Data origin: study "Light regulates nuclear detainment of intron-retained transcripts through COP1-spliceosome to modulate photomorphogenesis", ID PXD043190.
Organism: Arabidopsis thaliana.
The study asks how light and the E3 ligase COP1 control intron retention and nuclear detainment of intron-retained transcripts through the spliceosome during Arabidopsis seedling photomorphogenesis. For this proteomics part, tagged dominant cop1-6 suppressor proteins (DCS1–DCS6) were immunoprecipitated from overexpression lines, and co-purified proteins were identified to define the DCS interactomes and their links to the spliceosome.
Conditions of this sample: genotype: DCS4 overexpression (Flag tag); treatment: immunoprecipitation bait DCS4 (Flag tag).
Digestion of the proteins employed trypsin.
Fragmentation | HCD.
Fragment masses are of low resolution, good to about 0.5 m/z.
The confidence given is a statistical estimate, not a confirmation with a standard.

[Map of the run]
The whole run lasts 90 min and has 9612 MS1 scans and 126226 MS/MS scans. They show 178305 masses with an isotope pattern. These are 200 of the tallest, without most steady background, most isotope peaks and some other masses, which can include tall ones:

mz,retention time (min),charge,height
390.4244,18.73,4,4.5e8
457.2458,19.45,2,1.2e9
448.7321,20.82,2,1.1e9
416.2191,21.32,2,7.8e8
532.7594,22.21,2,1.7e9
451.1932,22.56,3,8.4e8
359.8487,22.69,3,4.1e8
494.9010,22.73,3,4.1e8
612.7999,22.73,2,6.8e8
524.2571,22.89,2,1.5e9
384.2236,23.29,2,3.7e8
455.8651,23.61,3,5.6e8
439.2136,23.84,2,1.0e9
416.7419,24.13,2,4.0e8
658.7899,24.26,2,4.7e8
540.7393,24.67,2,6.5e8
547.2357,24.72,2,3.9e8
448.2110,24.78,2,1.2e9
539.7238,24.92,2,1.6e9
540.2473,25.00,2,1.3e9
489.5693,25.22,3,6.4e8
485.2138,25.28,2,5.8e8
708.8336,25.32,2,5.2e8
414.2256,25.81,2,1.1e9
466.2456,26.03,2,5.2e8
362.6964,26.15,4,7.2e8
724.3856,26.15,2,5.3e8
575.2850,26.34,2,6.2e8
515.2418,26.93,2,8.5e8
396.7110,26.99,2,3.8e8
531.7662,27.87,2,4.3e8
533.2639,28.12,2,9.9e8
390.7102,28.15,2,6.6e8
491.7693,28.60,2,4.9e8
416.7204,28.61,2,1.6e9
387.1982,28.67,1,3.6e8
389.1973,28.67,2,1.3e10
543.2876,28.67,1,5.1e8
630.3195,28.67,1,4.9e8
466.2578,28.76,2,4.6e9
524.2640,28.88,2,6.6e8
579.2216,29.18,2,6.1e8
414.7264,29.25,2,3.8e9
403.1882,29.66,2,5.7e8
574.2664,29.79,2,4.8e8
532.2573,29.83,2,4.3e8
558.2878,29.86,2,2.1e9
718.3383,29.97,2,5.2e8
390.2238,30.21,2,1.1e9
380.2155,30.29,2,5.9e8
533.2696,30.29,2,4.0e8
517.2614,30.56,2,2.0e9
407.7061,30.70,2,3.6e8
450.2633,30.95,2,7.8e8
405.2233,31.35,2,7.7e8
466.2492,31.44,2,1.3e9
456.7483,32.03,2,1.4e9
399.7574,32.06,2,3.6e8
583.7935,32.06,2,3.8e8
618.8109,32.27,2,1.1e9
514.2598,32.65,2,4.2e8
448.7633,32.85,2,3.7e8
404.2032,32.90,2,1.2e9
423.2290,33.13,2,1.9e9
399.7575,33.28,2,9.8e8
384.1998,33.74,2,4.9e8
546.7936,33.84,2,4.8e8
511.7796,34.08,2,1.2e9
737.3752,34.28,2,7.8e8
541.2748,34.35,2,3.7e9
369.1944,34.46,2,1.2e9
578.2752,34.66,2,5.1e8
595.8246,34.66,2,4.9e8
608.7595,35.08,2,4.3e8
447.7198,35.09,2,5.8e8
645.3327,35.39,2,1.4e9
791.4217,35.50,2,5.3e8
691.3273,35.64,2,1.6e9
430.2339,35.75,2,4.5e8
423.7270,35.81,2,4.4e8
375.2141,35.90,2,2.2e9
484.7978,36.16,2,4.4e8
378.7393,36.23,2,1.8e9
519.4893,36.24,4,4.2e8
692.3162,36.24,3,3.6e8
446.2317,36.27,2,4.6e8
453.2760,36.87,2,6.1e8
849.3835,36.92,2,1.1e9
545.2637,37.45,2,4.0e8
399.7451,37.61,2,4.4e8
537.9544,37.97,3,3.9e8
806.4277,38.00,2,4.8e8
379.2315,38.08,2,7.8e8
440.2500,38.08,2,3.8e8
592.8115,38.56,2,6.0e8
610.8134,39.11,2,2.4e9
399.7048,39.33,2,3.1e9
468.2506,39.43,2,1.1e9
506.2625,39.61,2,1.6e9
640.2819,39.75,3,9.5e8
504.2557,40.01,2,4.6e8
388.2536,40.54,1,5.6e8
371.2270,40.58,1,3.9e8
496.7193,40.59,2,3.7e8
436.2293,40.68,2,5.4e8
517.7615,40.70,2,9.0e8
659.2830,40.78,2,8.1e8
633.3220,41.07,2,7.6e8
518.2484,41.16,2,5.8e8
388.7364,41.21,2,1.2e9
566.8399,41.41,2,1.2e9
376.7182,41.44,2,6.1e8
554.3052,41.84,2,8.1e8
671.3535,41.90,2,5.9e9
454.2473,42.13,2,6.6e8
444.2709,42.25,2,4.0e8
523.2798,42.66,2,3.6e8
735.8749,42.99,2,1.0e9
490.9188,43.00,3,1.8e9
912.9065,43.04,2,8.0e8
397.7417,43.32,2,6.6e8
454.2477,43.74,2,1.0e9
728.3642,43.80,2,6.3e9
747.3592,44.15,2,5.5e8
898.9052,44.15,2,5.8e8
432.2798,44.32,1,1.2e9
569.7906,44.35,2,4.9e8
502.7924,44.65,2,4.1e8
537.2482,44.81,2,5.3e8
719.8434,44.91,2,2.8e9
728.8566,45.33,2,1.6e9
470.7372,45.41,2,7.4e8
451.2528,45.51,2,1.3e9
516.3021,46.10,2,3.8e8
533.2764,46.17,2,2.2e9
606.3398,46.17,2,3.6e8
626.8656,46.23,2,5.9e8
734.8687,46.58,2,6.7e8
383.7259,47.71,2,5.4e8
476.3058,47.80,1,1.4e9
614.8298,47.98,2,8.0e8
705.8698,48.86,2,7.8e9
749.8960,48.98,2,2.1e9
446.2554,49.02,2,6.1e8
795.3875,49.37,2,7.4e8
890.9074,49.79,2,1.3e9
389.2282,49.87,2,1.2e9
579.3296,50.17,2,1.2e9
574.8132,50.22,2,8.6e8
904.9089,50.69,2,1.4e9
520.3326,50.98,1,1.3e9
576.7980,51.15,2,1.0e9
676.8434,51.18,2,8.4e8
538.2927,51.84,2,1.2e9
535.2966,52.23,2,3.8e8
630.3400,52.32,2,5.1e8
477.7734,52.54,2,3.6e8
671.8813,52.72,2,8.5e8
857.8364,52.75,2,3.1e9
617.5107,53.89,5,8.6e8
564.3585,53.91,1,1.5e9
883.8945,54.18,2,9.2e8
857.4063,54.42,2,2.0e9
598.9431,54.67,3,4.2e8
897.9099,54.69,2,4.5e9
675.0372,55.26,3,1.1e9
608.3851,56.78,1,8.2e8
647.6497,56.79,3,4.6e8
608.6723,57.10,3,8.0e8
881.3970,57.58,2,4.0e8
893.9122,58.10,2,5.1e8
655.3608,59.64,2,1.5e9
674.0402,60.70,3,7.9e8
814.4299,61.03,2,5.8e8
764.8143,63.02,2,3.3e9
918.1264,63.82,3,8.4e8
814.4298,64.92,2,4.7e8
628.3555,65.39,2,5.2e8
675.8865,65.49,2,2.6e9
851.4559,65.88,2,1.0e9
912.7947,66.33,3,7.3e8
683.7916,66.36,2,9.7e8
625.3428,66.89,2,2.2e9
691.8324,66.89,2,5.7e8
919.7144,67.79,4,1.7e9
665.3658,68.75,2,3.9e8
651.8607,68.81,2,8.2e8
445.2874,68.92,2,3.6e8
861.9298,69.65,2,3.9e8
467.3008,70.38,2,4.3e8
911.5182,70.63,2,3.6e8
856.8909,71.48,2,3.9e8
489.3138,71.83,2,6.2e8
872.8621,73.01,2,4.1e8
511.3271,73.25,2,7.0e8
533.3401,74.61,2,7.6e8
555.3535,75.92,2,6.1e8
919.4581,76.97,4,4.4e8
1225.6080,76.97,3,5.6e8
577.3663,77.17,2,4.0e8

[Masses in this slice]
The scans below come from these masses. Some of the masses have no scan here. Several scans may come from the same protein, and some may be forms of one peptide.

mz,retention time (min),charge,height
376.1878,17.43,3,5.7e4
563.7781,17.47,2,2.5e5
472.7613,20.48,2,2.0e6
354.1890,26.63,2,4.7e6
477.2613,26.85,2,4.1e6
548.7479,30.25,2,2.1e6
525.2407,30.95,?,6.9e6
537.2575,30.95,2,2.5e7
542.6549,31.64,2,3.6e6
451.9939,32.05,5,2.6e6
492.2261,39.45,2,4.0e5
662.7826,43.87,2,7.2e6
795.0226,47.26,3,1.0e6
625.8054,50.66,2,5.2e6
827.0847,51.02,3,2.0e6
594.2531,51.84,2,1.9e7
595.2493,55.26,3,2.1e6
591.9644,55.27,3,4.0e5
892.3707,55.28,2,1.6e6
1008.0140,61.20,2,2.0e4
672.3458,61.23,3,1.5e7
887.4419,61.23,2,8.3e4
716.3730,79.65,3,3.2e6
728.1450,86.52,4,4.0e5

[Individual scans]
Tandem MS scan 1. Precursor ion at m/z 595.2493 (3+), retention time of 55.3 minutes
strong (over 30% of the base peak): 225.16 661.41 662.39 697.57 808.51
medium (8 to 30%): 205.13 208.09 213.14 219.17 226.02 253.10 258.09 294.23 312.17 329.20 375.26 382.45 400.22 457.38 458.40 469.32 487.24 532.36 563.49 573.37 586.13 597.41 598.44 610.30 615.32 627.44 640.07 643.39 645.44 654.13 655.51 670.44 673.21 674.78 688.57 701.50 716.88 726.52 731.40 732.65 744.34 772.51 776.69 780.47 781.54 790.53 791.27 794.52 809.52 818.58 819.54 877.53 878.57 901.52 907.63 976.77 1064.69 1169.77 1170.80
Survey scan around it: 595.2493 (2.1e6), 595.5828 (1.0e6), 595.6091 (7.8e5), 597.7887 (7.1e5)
Suggested sequence: SHSYGEFVFDHSWAD
Probability correct: 99%
Protein: Uncharacterized protein (At2g23390, A0A178W2B7)
Peak identities: {"205.13": "y2", "615.32": "y5", "877.53": "y7", "655.51": "y11++", "780.47": "y13++", "225.16": "b2", "312.17": "b3", "532.36": "b5", "661.41": "b6", "808.51": "b7", "907.63": "b8", "1169.77": "b10", "654.13": "b11++", "697.57": "b12++", "597.41": "y5-H2O", "294.23": "b3-H2O", "457.38": "b4-H2O", "643.39": "b6-H2O", "688.57": "b12-H2O++", "790.53": "b13++ or b7-H2O", "662.39": "b6 M+1", "809.52": "b7 M+1", "878.57": "y7 M+1", "1170.80": "b10 M+1"}

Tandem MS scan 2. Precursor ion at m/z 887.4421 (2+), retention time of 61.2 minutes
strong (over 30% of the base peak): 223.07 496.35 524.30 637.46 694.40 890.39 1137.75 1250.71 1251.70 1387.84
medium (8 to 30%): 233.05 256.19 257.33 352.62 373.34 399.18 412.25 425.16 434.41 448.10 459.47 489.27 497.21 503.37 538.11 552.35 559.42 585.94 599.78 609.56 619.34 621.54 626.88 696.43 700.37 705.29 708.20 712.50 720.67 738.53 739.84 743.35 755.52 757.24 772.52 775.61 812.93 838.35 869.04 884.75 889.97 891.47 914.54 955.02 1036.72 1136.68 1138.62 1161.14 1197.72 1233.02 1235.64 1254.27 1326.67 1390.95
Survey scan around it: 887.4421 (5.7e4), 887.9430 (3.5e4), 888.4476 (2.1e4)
Suggested sequence: VSSLHITFPSGAEWDK
Probability correct: 99%
Protein: Uncharacterized protein (At2g23390, A0A178W2B7)
Peak identities: {"448.10": "y3", "705.29": "y6", "1036.72": "y9", "1137.75": "y10", "1250.71": "y11", "1387.84": "y12", "694.40": "y12++", "838.35": "y15++", "524.30": "b5", "637.46": "b6", "738.53": "b7", "1197.72": "b12", "1326.67": "b13", "559.42": "y4-H2O", "256.19": "b3-H2O", "619.34": "b6-H2O", "496.35": "a5", "609.56": "a6", "1138.62": "y10 M+1", "1251.70": "y11 M+1"}

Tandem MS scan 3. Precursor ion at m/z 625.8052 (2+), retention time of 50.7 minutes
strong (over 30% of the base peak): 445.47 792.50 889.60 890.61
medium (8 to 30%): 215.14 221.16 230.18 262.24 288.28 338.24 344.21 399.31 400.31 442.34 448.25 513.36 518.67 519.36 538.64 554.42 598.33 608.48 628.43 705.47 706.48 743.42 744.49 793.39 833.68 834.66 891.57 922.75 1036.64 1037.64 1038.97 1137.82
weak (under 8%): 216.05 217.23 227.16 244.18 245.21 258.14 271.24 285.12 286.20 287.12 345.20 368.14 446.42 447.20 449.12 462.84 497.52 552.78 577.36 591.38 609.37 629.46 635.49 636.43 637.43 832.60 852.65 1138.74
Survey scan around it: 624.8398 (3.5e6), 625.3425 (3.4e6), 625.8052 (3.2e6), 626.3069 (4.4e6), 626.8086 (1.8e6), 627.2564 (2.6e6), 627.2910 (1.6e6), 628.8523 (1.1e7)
Compared with scan 2, the neutral mass is about 523.27 Da lighter. Recurring here: that scan's y3, y6, y9 and y10. Moved by the same mass: scan 2's b7 to 215.14 (b2 here).
Suggested sequence: ITFPSGAEWDK
Probability correct: 99%
Protein: Uncharacterized protein (At2g23390, A0A178W2B7)
Peak identities: {"262.24": "y2", "448.25": "y3", "577.36": "y4", "705.47": "y6", "792.50": "y7", "889.60": "y8", "445.47": "y8++", "1036.64": "y9", "1137.82": "y10", "215.14": "b2", "244.18": "y2-H2O", "344.21": "b3-H2O or y6-H2O++", "793.39": "y7 M+1", "890.61": "y8 M+1", "1037.64": "y9 M+1", "1138.74": "y10 M+1"}

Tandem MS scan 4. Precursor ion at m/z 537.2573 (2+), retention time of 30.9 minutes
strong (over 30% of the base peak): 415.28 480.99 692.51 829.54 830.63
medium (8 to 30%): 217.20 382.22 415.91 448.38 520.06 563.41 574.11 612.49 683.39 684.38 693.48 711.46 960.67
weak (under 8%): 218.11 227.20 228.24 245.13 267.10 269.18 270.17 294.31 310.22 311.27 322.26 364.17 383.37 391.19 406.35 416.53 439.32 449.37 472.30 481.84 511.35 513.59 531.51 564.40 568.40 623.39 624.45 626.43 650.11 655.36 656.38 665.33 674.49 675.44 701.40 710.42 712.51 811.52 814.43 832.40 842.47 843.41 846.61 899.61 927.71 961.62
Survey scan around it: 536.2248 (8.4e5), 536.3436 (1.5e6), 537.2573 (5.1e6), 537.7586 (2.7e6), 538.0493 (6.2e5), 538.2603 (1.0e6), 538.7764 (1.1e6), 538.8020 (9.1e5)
Suggested sequence: LMHEDGPFK
Probability correct: 99%
Protein: Uncharacterized protein (At2g23390, A0A178W2B7)
Peak identities: {"294.31": "y2", "448.38": "y4", "563.41": "y5", "692.51": "y6", "829.54": "y7", "415.28": "y7++", "960.67": "y8", "480.99": "y8++", "245.13": "b2", "382.22": "b3", "511.35": "b4", "626.43": "b5", "683.39": "b6", "927.71": "b8", "674.49": "y6-H2O", "811.52": "y7-H2O", "227.20": "b2-H2O", "364.17": "b3-H2O", "665.33": "b6-H2O", "217.20": "a2", "383.37": "b3 M+1", "449.37": "y4 M+1", "564.40": "y5 M+1", "684.38": "b6 M+1", "693.48": "y6 M+1", "830.63": "y7 M+1", "961.62": "y8 M+1"}

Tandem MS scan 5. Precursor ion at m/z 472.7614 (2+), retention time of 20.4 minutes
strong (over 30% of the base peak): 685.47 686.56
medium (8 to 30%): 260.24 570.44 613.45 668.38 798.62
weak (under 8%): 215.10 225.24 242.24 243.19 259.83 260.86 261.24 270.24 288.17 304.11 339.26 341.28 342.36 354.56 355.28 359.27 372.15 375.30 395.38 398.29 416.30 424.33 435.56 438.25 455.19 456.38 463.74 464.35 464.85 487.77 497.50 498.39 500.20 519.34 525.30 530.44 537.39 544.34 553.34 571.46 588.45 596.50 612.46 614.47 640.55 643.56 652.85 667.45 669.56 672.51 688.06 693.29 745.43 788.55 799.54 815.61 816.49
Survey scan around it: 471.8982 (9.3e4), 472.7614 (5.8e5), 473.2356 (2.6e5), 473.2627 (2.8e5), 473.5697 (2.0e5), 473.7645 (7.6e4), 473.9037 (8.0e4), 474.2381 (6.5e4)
Suggested sequence: RLQGDDIK
Probability correct: 99%
Protein: Uncharacterized protein (At2g23390, A0A178W2B7)
Peak identities: {"260.24": "y2", "270.24": "b2", "398.29": "b3", "570.44": "b5", "685.47": "b6", "798.62": "b7", "553.34": "b5-NH3", "668.38": "b6-NH3", "463.74": "parent-H2O++", "571.46": "b5 M+1", "669.56": "b6-NH3 M+1", "686.56": "b6 M+1", "799.54": "b7 M+1"}

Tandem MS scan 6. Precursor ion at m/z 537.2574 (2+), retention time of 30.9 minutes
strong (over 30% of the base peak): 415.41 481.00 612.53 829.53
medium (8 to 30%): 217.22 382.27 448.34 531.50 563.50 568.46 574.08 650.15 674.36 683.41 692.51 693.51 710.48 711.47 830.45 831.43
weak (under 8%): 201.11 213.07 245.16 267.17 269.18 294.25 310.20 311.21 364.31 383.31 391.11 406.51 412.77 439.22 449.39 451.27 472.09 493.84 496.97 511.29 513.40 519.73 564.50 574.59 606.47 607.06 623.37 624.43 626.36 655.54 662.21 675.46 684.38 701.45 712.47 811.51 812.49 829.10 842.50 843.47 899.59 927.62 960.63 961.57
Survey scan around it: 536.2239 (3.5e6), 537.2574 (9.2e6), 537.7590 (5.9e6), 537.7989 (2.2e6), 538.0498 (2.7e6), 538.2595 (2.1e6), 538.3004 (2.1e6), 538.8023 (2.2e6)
Same precursor as scan 4 and at about the same time. The peaks in common include scan 4's y2, y4, y5, y6, y7, y7++, y8 and y8++.
Suggested sequence: LMHEDGPFK
Probability correct: 99%
Protein: Uncharacterized protein (At2g23390, A0A178W2B7)
Peak identities: {"294.25": "y2", "448.34": "y4", "563.50": "y5", "692.51": "y6", "829.53": "y7", "415.41": "y7++", "960.63": "y8", "481.00": "y8++", "245.16": "b2", "382.27": "b3", "511.29": "b4", "626.36": "b5", "683.41": "b6", "927.62": "b8", "674.36": "y6-H2O", "811.51": "y7-H2O", "364.31": "b3-H2O", "217.22": "a2", "383.31": "b3 M+1", "449.39": "y4 M+1", "564.50": "y5 M+1", "684.38": "b6 M+1", "693.51": "y6 M+1", "830.45": "y7 M+1", "961.57": "y8 M+1"}

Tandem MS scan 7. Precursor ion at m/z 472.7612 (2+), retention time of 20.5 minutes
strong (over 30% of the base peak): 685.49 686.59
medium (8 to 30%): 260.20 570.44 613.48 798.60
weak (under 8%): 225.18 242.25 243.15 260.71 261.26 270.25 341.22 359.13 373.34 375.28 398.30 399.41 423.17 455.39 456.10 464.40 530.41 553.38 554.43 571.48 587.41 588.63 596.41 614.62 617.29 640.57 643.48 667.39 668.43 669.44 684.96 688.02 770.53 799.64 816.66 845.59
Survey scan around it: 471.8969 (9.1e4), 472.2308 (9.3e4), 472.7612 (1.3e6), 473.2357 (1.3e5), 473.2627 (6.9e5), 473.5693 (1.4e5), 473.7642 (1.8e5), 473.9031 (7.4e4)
Same precursor as scan 5 and at about the same time. The peaks in common include scan 5's b2, b3, b5, b6, b7 and y2.
Suggested sequence: RLQGDDIK
Probability correct: 99%
Protein: Uncharacterized protein (At2g23390, A0A178W2B7)
Peak identities: {"260.20": "y2", "375.28": "y3", "270.25": "b2", "398.30": "b3", "570.44": "b5", "685.49": "b6", "798.60": "b7", "553.38": "b5-NH3", "668.43": "b6-NH3", "399.41": "b3 M+1", "554.43": "b5-NH3 M+1", "571.48": "b5 M+1", "669.44": "b6-NH3 M+1", "686.59": "b6 M+1", "799.64": "b7 M+1"}

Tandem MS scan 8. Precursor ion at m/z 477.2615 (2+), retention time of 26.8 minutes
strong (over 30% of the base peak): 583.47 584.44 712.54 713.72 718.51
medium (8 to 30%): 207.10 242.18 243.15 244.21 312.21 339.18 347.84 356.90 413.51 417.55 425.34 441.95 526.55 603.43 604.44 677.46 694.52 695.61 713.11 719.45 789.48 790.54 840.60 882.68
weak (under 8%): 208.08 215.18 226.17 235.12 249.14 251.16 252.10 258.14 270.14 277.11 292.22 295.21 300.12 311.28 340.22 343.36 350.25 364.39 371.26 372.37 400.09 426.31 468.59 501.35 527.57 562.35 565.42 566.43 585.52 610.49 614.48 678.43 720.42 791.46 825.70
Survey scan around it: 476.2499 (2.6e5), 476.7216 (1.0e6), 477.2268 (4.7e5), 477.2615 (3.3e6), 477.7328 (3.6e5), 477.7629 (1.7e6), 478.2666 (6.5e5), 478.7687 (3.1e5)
Suggested sequence: AGIEGTLHR
Probability correct: 98%
Protein: hypothetical protein (AT9943_LOCUS2806, A0A7G2DZT1)
Peak identities: {"312.21": "y2", "425.34": "y3", "526.55": "y4", "583.47": "y5", "712.54": "y6", "356.90": "y6++", "413.51": "y7++", "882.68": "y8", "441.95": "y8++", "242.18": "b3", "371.26": "b4", "295.21": "y2-NH3", "565.42": "y5-H2O", "694.52": "y6-H2O", "614.48": "a7", "426.31": "y3 M+1", "527.57": "y4 M+1", "584.44": "y5 M+1"}

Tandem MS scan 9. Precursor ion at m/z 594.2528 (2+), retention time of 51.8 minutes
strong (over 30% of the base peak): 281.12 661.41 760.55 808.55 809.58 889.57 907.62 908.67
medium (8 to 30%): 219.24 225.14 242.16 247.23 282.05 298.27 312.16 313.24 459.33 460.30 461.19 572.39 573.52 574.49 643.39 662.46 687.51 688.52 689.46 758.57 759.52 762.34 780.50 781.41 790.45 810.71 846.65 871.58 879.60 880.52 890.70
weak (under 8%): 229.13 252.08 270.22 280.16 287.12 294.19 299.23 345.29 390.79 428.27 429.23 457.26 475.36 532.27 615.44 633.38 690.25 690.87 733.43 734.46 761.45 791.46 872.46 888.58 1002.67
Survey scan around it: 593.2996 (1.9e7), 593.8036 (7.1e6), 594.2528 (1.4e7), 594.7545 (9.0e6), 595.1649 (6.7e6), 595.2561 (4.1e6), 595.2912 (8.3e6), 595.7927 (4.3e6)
Relative to scan 1, this peptide measures about 596.24 Da lighter. The peaks in common include scan 1's b2, b3, b5, b6, b7 and b8. Moved by the same mass: scan 1's y7 to 281.12 (y2 here).
Suggested sequence: SHSYGEFVFD
Probability correct: 99%
Protein: Uncharacterized protein (At2g23390, A0A178W2B7)
Peak identities: {"281.12": "y2", "225.14": "b2", "312.16": "b3", "475.36": "b4", "532.27": "b5", "661.41": "b6", "808.55": "b7", "907.62": "b8", "294.19": "b3-H2O", "457.26": "b4-H2O", "643.39": "b6-H2O", "790.45": "b7-H2O", "889.57": "b8-H2O", "633.38": "a6", "662.46": "b6 M+1", "791.46": "b7-H2O M+1", "809.58": "b7 M+1", "890.70": "b8-H2O M+1", "908.67": "b8 M+1"}

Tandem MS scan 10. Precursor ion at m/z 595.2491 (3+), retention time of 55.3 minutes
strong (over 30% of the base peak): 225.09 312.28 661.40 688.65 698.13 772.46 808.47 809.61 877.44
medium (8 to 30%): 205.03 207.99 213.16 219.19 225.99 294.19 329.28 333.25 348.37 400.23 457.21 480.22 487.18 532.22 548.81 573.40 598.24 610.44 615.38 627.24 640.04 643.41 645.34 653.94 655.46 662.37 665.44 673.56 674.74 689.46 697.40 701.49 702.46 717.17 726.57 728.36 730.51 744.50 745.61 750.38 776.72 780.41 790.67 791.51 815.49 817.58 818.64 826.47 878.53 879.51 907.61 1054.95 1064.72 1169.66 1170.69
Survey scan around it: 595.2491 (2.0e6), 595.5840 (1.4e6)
The same precursor as scan 1 and at about the same time. The peaks in common include that scan's b8, b10, b11++, b12++, y5, y7, y11++ and y13++.
Suggested sequence: SHSYGEFVFDHSWAD
Probability correct: 99%
Protein: Uncharacterized protein (At2g23390, A0A178W2B7)
Peak identities: {"615.38": "y5", "730.51": "y6", "877.44": "y7", "655.46": "y11++", "780.41": "y13++", "225.09": "b2", "312.28": "b3", "661.40": "b6", "808.47": "b7", "907.61": "b8", "1169.66": "b10", "653.94": "b11++", "697.40": "b12++", "790.67": "b13++", "294.19": "b3-H2O", "643.41": "b6-H2O", "688.65": "b12-H2O++", "662.37": "b6 M+1", "809.61": "b7 M+1", "878.53": "y7 M+1", "1170.69": "b10 M+1"}

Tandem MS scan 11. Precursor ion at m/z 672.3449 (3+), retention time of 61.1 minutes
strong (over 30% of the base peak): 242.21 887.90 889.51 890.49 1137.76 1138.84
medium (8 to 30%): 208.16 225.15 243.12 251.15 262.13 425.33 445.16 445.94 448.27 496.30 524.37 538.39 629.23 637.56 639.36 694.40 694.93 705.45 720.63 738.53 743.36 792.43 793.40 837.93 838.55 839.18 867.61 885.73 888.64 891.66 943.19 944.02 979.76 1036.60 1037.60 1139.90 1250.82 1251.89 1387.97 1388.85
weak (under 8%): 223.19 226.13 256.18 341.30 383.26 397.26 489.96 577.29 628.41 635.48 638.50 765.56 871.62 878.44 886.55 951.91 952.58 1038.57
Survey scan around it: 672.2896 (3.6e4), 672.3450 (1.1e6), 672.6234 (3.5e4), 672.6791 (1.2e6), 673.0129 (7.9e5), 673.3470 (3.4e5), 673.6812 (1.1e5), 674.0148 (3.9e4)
Against scan 2, the neutral mass is about 241.14 Da heavier. The two peak together, so the shorter may have broken off the longer in the ion source. The peaks in common include that scan's y3, y6, y9, y10, y11, y12++ and y15++. Moved by the same mass: that scan's b5 to 765.56 (b7 here), b7 to 979.76 (b9 here).
Suggested sequence: LQVSSLHITFPSGAEWDK
Probability correct: 99%
Protein: Uncharacterized protein (At2g23390, A0A178W2B7)
Peak identities: {"262.13": "y2", "448.27": "y3", "577.29": "y4", "705.45": "y6", "792.43": "y7", "889.51": "y8", "1036.60": "y9", "1137.76": "y10", "1250.82": "y11", "694.40": "y12++", "837.93": "y15++", "887.90": "y16++", "951.91": "y17++", "242.21": "b2", "341.30": "b3", "628.41": "b6", "765.56": "b7", "383.26": "b7++", "979.76": "b9", "871.62": "y8-H2O", "793.40": "y7 M+1", "890.49": "y8 M+1", "1037.60": "y9 M+1", "1138.84": "y10 M+1", "1251.89": "y11 M+1"}

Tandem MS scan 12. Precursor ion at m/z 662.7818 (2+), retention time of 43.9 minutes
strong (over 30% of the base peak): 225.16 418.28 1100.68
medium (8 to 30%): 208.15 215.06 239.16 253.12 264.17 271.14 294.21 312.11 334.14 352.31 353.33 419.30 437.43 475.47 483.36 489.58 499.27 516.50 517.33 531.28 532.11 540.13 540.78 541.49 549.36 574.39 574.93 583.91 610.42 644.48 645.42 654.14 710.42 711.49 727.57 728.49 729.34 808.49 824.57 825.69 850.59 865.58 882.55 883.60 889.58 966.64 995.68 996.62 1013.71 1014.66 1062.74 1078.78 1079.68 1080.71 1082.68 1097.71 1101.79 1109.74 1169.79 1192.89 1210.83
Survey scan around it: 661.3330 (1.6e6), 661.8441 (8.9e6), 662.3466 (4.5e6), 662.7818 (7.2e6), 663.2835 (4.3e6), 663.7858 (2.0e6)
Compared with scan 9, the neutral mass is about 137.06 Da heavier. Recurring here: scan 9's b2, b3, b4 and b7. Moved by the same mass: that scan's y2 to 418.28 (y3 here).
Suggested sequence: SHSYGEFVFDH
Probability correct: 99%
Protein: Uncharacterized protein (At2g23390, A0A178W2B7)
Peak identities: {"271.14": "y2", "418.28": "y3", "517.33": "y4", "850.59": "y7", "1013.71": "y8", "1100.68": "y9", "225.16": "b2", "312.11": "b3", "475.47": "b4", "808.49": "b7", "294.21": "b3-H2O", "654.14": "parent-H2O++", "419.30": "y3 M+1", "1014.66": "y8 M+1", "1101.79": "y9 M+1"}

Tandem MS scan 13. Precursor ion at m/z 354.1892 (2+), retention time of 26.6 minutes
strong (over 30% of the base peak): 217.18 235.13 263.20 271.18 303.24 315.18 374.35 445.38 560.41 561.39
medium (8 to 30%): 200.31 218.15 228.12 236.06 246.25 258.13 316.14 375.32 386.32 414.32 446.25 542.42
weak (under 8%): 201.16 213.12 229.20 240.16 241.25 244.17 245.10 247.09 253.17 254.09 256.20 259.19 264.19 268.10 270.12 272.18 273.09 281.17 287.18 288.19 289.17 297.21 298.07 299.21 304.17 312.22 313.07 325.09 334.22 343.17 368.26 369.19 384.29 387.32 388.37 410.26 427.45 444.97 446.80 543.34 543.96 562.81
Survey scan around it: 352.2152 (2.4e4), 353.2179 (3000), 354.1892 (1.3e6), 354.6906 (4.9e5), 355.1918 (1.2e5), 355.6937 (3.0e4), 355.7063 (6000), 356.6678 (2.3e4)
Suggested sequence: FDAAGVK
Probability correct: 99%
Protein: Thioredoxin superfamily protein (At5g65840, Q8L5Y8)
Peak identities: {"246.25": "y2", "303.24": "y3", "374.35": "y4", "445.38": "y5", "560.41": "y6", "263.20": "b2", "334.22": "b3", "542.42": "y6-H2O", "235.13": "a2", "375.32": "y4 M+1", "446.25": "y5 M+1"}

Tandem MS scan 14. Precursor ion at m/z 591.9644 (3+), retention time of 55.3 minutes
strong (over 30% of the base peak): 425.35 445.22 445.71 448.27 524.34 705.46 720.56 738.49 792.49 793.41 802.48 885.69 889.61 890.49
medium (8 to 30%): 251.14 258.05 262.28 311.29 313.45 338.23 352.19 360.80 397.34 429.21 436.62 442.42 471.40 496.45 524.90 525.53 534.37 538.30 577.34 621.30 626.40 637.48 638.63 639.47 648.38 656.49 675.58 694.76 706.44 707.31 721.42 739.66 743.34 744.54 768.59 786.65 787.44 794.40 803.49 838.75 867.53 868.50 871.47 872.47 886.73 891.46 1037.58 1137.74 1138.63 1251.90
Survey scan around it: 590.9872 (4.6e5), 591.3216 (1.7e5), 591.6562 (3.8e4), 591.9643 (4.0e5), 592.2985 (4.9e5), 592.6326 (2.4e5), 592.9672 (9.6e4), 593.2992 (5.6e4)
Same neutral mass as scan 2, at another charge, but 6 min earlier. Shared peaks include that scan's b5, b6, b7, y3, y6, y10 and y12++.
Suggested sequence: VSSLHITFPSGAEWDK
Probability correct: 99%
Protein: Uncharacterized protein (At2g23390, A0A178W2B7)
Peak identities: {"262.28": "y2", "448.27": "y3", "577.34": "y4", "648.38": "y5", "705.46": "y6", "792.49": "y7", "889.61": "y8", "445.22": "y8++", "1137.74": "y10", "694.76": "y12++", "524.34": "b5", "637.48": "b6", "738.49": "b7", "885.69": "b8", "720.56": "b7-H2O", "496.45": "a5", "706.44": "y6 M+1", "721.42": "b7-H2O M+1", "739.66": "b7 M+1", "793.41": "y7 M+1", "886.73": "b8 M+1", "890.49": "y8 M+1", "1138.63": "y10 M+1"}

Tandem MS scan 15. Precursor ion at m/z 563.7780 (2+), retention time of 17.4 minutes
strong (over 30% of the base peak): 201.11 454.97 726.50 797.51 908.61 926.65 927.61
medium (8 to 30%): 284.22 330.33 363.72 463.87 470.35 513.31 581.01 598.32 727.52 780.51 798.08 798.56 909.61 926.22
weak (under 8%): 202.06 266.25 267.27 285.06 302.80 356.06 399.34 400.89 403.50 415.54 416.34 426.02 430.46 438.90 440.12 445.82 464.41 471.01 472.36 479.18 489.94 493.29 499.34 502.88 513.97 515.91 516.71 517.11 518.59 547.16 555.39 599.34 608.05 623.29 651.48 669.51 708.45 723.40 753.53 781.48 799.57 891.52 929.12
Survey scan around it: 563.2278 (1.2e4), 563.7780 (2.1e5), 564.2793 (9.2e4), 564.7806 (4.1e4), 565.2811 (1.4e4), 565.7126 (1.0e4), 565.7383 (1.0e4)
Suggested sequence: TVEAGAQGEHK
Probability correct: 99%
Protein: Uncharacterized protein (At2g23390, A0A178W2B7)
Peak identities: {"284.22": "y2", "470.35": "y4", "598.32": "y5", "669.51": "y6", "726.50": "y7", "363.72": "y7++", "797.51": "y8", "926.65": "y9", "463.87": "y9++", "513.31": "y10++", "201.11": "b2", "330.33": "b3", "266.25": "y2-H2O", "651.48": "y6-H2O", "708.45": "y7-H2O", "780.51": "y8-NH3", "454.97": "y9-H2O++", "599.34": "y5 M+1", "727.52": "y7 M+1", "781.48": "y8-NH3 M+1", "927.61": "y9 M+1"}

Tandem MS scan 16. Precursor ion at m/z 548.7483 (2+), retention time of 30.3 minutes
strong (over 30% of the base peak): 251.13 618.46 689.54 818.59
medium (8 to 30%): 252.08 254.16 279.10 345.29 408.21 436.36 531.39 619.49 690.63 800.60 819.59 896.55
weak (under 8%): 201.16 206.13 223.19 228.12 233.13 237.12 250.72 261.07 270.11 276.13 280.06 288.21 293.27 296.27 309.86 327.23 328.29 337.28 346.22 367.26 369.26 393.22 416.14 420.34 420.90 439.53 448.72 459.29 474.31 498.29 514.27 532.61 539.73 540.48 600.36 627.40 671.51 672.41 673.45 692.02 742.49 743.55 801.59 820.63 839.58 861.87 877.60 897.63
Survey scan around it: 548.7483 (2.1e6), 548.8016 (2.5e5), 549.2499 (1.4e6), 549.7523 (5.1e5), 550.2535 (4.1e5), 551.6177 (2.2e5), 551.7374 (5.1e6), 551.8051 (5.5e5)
Suggested sequence: DYEASGEGLR
Probability correct: 99%
Protein: Ankyrin repeat family protein (At2g26210, Q8VZ34)
Peak identities: {"288.21": "y2", "345.29": "y3", "474.31": "y4", "531.39": "y5", "618.46": "y6", "689.54": "y7", "818.59": "y8", "279.10": "b2", "408.21": "b3", "328.29": "y3-NH3", "600.36": "y6-H2O", "671.51": "y7-H2O", "800.60": "y8-H2O", "261.07": "b2-H2O", "251.13": "a2", "619.49": "y6 M+1", "690.63": "y7 M+1", "819.59": "y8 M+1"}

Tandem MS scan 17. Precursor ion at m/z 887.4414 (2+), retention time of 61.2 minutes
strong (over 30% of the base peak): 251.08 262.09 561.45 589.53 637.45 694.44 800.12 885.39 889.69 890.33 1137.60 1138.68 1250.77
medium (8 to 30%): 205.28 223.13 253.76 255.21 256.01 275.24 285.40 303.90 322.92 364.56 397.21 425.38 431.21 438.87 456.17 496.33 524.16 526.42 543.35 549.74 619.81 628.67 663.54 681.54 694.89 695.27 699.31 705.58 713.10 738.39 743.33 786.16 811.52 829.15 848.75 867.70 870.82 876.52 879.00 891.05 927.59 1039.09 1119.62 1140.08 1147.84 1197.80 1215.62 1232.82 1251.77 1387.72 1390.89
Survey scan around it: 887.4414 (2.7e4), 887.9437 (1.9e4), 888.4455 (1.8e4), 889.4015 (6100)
The same precursor as scan 2 and at about the same time. Recurring here: scan 2's b6, b7, b12, y6, y10, y11, y12 and y12++.
Suggested sequence: VSSLHITFPSGAEWDK
Probability correct: 99%
Protein: Uncharacterized protein (At2g23390, A0A178W2B7)
Peak identities: {"262.09": "y2", "705.58": "y6", "889.69": "y8", "1137.60": "y10", "1250.77": "y11", "1387.72": "y12", "694.44": "y12++", "524.16": "b5", "637.45": "b6", "738.39": "b7", "885.39": "b8", "1197.80": "b12", "431.21": "y3-NH3", "1119.62": "y10-H2O", "496.33": "a5", "1138.68": "y10 M+1", "1251.77": "y11 M+1"}

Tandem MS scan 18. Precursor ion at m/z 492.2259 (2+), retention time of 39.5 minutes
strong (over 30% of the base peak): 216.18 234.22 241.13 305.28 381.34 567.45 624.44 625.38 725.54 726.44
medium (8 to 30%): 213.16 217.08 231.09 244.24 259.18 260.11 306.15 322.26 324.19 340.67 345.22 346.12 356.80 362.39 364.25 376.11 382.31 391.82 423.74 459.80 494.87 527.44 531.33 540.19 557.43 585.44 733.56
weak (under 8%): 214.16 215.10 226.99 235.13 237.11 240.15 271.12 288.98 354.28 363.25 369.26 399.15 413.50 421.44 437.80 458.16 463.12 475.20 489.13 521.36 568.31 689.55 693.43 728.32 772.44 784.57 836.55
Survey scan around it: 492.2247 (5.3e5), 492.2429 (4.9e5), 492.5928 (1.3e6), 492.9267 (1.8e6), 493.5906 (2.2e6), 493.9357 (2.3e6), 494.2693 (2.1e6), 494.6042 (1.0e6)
Suggested sequence: EETGWFSK
Probability correct: 85%
Protein: UDP-glycosyltransferase 79B2 (UGT79B2, Q9T080) (or a close relative)
Peak identities: {"234.22": "y2", "381.34": "y3", "567.45": "y4", "624.44": "y5", "725.54": "y6", "259.18": "b2", "364.25": "y3-NH3", "836.55": "y7-H2O", "241.13": "b2-H2O", "382.31": "y3 M+1", "568.31": "y4 M+1", "625.38": "y5 M+1", "726.44": "y6 M+1"}

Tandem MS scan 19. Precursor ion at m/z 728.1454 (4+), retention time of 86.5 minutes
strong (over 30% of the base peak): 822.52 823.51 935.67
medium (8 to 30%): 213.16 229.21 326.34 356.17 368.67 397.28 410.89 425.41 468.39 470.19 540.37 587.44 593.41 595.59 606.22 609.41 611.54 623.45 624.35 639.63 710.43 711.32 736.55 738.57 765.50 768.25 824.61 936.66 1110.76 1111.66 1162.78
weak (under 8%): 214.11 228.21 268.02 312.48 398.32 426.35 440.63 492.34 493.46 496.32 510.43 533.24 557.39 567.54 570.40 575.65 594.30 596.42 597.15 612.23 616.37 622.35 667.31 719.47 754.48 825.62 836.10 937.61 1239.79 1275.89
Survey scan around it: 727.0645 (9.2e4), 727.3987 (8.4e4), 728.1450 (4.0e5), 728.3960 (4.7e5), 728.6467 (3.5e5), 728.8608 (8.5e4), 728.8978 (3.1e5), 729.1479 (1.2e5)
Suggested sequence: VLLVLAEENEEPVAGALNLIGGDTLFGR
Probability correct: 99%
Protein: Uncharacterized protein (At2g23390, A0A178W2B7)
Peak identities: {"492.34": "y4", "593.41": "y5", "765.50": "y7", "822.52": "y8", "935.67": "y9", "468.39": "y9++", "1162.78": "y11", "1275.89": "y12", "836.10": "y17++", "213.16": "b2", "326.34": "b3", "425.41": "b4", "609.41": "b6", "738.57": "b7", "1110.76": "b10", "1239.79": "b11", "594.30": "y5 M+1", "823.51": "y8 M+1", "936.66": "y9 M+1"}

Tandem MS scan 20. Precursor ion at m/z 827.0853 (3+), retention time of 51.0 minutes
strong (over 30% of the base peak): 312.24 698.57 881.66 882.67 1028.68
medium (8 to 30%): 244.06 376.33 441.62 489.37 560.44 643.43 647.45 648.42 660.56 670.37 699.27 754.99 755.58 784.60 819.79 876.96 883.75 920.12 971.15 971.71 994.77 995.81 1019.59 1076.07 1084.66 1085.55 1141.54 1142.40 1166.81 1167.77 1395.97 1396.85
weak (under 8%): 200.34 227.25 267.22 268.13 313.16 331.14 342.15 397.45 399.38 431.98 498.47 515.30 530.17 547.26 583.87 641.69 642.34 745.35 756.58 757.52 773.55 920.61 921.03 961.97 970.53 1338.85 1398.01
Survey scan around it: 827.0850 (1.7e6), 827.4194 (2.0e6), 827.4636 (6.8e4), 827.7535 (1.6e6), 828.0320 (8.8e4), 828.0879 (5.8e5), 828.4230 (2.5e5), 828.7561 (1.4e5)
Suggested sequence: VVIIDTSNEIGGDGDIPHSAIGGSR
Probability correct: 99%
Protein: hypothetical protein (AT9943_LOCUS2806, A0A7G2DZT1)
Peak identities: {"376.33": "y4", "489.37": "y5", "560.44": "y6", "647.45": "y7", "784.60": "y8", "881.66": "y9", "994.77": "y10", "1166.81": "y12", "583.87": "y12++", "1338.85": "y14", "1395.97": "y15", "698.57": "y15++", "754.99": "y16++", "819.79": "y17++", "920.12": "y19++", "970.53": "y20++", "312.24": "b3", "971.71": "b9", "397.45": "a4", "1084.66": "b10 or y22++", "1141.54": "y23++ or b11", "648.42": "y7 M+1", "882.67": "y9 M+1", "995.81": "y10 M+1", "1167.77": "y12 M+1", "1396.85": "y15 M+1"}

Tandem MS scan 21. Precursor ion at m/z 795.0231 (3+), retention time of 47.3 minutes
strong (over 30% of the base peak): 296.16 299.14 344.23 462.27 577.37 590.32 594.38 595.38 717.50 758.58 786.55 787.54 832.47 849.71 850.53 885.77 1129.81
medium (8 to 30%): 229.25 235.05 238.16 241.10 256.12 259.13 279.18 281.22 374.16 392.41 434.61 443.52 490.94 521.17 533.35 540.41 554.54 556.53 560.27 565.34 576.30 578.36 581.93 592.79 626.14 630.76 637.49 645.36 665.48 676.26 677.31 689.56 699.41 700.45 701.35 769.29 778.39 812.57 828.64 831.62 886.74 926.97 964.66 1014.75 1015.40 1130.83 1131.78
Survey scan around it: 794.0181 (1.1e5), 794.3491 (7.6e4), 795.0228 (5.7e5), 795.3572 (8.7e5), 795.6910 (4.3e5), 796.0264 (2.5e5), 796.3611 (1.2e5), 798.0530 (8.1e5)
Suggested sequence: KETSSGPVVEDFEEPSAPSNYN
Probability correct: 99%
Protein: Cell division protein FtsZ homolog 2-1, chloroplastic (FTSZ2-1, O82533)
Peak identities: {"296.16": "y2", "594.38": "y5", "665.48": "y6", "849.71": "y8", "533.35": "b5", "590.32": "b6", "344.23": "b7++", "786.55": "b8", "885.77": "b9", "443.52": "b9++", "1014.75": "b10", "1129.81": "b11", "565.34": "b11++", "279.18": "y2-NH3", "576.30": "y5-H2O", "556.53": "b11-H2O++", "595.38": "y5 M+1", "787.54": "b8 M+1", "886.74": "b9 M+1", "1130.83": "b11 M+1"}

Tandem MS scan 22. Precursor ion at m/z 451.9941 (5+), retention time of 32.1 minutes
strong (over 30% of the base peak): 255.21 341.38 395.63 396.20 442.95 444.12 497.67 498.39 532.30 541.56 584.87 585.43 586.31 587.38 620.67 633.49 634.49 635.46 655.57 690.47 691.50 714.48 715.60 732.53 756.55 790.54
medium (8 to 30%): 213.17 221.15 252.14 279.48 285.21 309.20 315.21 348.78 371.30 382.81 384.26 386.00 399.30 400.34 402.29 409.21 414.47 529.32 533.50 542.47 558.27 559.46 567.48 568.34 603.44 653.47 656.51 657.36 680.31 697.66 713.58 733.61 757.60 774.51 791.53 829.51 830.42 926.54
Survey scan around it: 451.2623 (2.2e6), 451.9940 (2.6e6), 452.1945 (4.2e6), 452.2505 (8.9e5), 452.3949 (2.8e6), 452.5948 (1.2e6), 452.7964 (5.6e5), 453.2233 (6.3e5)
Suggested sequence: not identified

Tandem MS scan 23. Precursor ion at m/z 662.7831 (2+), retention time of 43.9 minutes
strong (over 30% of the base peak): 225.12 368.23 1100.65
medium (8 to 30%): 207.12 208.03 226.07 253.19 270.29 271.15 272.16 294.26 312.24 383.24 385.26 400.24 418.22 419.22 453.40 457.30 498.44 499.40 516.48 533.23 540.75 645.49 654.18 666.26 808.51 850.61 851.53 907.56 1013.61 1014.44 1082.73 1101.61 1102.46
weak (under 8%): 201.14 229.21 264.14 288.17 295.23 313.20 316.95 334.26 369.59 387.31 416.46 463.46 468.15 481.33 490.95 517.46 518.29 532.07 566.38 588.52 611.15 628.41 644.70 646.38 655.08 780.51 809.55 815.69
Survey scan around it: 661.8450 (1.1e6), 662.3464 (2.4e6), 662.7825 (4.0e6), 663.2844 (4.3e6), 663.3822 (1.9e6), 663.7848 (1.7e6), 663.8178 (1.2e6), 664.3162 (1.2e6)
Same precursor as scan 12 and at about the same time. Recurring here: that scan's b2, b3, b7, y2, y3, y7, y8 and y9.
Suggested sequence: SHSYGEFVFDH
Probability correct: 99%
Protein: Uncharacterized protein (At2g23390, A0A178W2B7)
Peak identities: {"271.15": "y2", "418.22": "y3", "850.61": "y7", "1013.61": "y8", "1100.65": "y9", "225.12": "b2", "312.24": "b3", "808.51": "b7", "907.56": "b8", "253.19": "y2-H2O", "400.24": "y3-H2O", "207.12": "b2-H2O", "294.26": "b3-H2O", "457.30": "b4-H2O", "780.51": "a7", "654.18": "parent-H2O++", "809.55": "b7 M+1", "851.53": "y7 M+1", "1101.61": "y9 M+1"}

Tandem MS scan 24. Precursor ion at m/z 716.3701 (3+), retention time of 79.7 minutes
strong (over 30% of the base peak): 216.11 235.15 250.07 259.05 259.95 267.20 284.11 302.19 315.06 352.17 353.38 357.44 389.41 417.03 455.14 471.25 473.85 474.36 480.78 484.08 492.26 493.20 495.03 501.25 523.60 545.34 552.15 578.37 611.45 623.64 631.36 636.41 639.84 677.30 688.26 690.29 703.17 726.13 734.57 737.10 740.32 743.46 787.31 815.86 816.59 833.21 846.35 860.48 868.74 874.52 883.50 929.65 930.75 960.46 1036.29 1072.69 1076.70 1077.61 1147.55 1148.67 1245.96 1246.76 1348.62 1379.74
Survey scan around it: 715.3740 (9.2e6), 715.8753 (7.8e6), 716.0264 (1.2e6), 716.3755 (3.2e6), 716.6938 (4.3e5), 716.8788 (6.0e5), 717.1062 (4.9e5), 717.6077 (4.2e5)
Suggested sequence: AVSQSTPVTEAFNLADDILR
Probability correct: 90%
Protein: Cell division protein FtsZ homolog 2-1, chloroplastic (FTSZ2-1, O82533) (or a close relative)
Peak identities: {"631.36": "y5", "929.65": "y8", "1076.70": "y9", "1147.55": "y10", "501.25": "b10++", "816.59": "b16++"}

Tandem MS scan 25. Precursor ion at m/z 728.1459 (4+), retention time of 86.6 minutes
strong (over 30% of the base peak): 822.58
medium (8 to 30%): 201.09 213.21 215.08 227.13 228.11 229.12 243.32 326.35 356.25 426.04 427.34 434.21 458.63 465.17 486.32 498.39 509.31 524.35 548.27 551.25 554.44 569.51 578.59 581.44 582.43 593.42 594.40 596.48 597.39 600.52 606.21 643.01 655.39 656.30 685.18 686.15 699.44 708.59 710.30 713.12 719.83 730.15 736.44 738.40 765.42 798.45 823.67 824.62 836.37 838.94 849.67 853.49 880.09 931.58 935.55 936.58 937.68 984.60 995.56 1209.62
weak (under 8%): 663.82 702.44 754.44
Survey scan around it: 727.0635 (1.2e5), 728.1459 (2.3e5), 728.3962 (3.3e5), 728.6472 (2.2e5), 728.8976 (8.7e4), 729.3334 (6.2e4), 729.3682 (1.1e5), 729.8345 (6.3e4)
Same precursor as scan 19 and at about the same time. The peaks in common include that scan's b2, b3, y5, y7, y8, y9 and y17++.
Suggested sequence: VLLVLAEENEEPVAGALNLIGGDTLFGR
Probability correct: 90%
Protein: Uncharacterized protein (At2g23390, A0A178W2B7)
Peak identities: {"593.42": "y5", "708.59": "y6", "765.42": "y7", "822.58": "y8", "935.55": "y9", "702.44": "y14++", "836.37": "y17++", "213.21": "b2", "326.35": "b3", "931.58": "b18++", "1209.62": "b24++", "738.40": "b7 or y15++", "823.67": "y8 M+1", "936.58": "y9 M+1"}

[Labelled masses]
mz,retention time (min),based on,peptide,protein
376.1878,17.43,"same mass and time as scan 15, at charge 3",TVEAGAQGEHK,Uncharacterized protein (A0A178W2B7)
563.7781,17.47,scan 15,TVEAGAQGEHK,Uncharacterized protein (A0A178W2B7)
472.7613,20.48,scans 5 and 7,RLQGDDIK,Uncharacterized protein (A0A178W2B7)
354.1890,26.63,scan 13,FDAAGVK,Thioredoxin superfamily protein (Q8L5Y8)
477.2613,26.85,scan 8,AGIEGTLHR,hypothetical protein (A0A7G2DZT1)
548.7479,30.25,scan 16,DYEASGEGLR,Ankyrin repeat family protein (Q8VZ34)
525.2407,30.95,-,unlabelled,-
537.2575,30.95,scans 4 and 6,LMHEDGPFK,Uncharacterized protein (A0A178W2B7)
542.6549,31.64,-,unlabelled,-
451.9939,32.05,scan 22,unlabelled,-
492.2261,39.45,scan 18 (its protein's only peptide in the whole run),EETGWFSK,UGT79B2 (or a close relative) (rests on one peptide)
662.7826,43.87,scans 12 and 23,SHSYGEFVFDH,Uncharacterized protein (A0A178W2B7)
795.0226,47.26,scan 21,KETSSGPVVEDFEEPSAPSNYN,FTSZ2-1
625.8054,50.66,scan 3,ITFPSGAEWDK,Uncharacterized protein (A0A178W2B7)
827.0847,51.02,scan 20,VVIIDTSNEIGGDGDIPHSAIGGSR,hypothetical protein (A0A7G2DZT1)
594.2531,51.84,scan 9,SHSYGEFVFD,Uncharacterized protein (A0A178W2B7)
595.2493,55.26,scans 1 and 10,SHSYGEFVFDHSWAD,Uncharacterized protein (A0A178W2B7)
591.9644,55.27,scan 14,VSSLHITFPSGAEWDK,Uncharacterized protein (A0A178W2B7)
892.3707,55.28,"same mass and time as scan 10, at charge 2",SHSYGEFVFDHSWAD,Uncharacterized protein (A0A178W2B7)
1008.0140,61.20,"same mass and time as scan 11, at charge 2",LQVSSLHITFPSGAEWDK,Uncharacterized protein (A0A178W2B7)
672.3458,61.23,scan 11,LQVSSLHITFPSGAEWDK,Uncharacterized protein (A0A178W2B7)
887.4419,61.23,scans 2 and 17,VSSLHITFPSGAEWDK,Uncharacterized protein (A0A178W2B7)
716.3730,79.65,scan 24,AVSQSTPVTEAFNLADDILR,FTSZ2-1 (or a close relative)
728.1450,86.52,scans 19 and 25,VLLVLAEENEEPVAGALNLIGGDTLFGR,Uncharacterized protein (A0A178W2B7)

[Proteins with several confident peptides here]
- Scans 1, 2, 3, 4, 5, 6, 7, 9, 10, 11, 12, 14, 15, 17, 19, 23 and 25: 10 peptides of Uncharacterized protein (At2g23390, A0A178W2B7). These scans cover residues 159-173, 226-243, 298-305, 345-372, 405-415 and 457-465 of its 469 residues.
- Scans 8 and 20: 2 peptides of hypothetical protein (AT9943_LOCUS2806, A0A7G2DZT1). These scans cover residues 335-343 and 411-435 of its 594 residues.
- Scans 21 and 24: 2 peptides of Cell division protein FtsZ homolog 2-1, chloroplastic (FTSZ2-1, O82533). These scans cover residues 96-117 and 281-300 of its 478 residues. 1 of the peptides could also come from a close relative.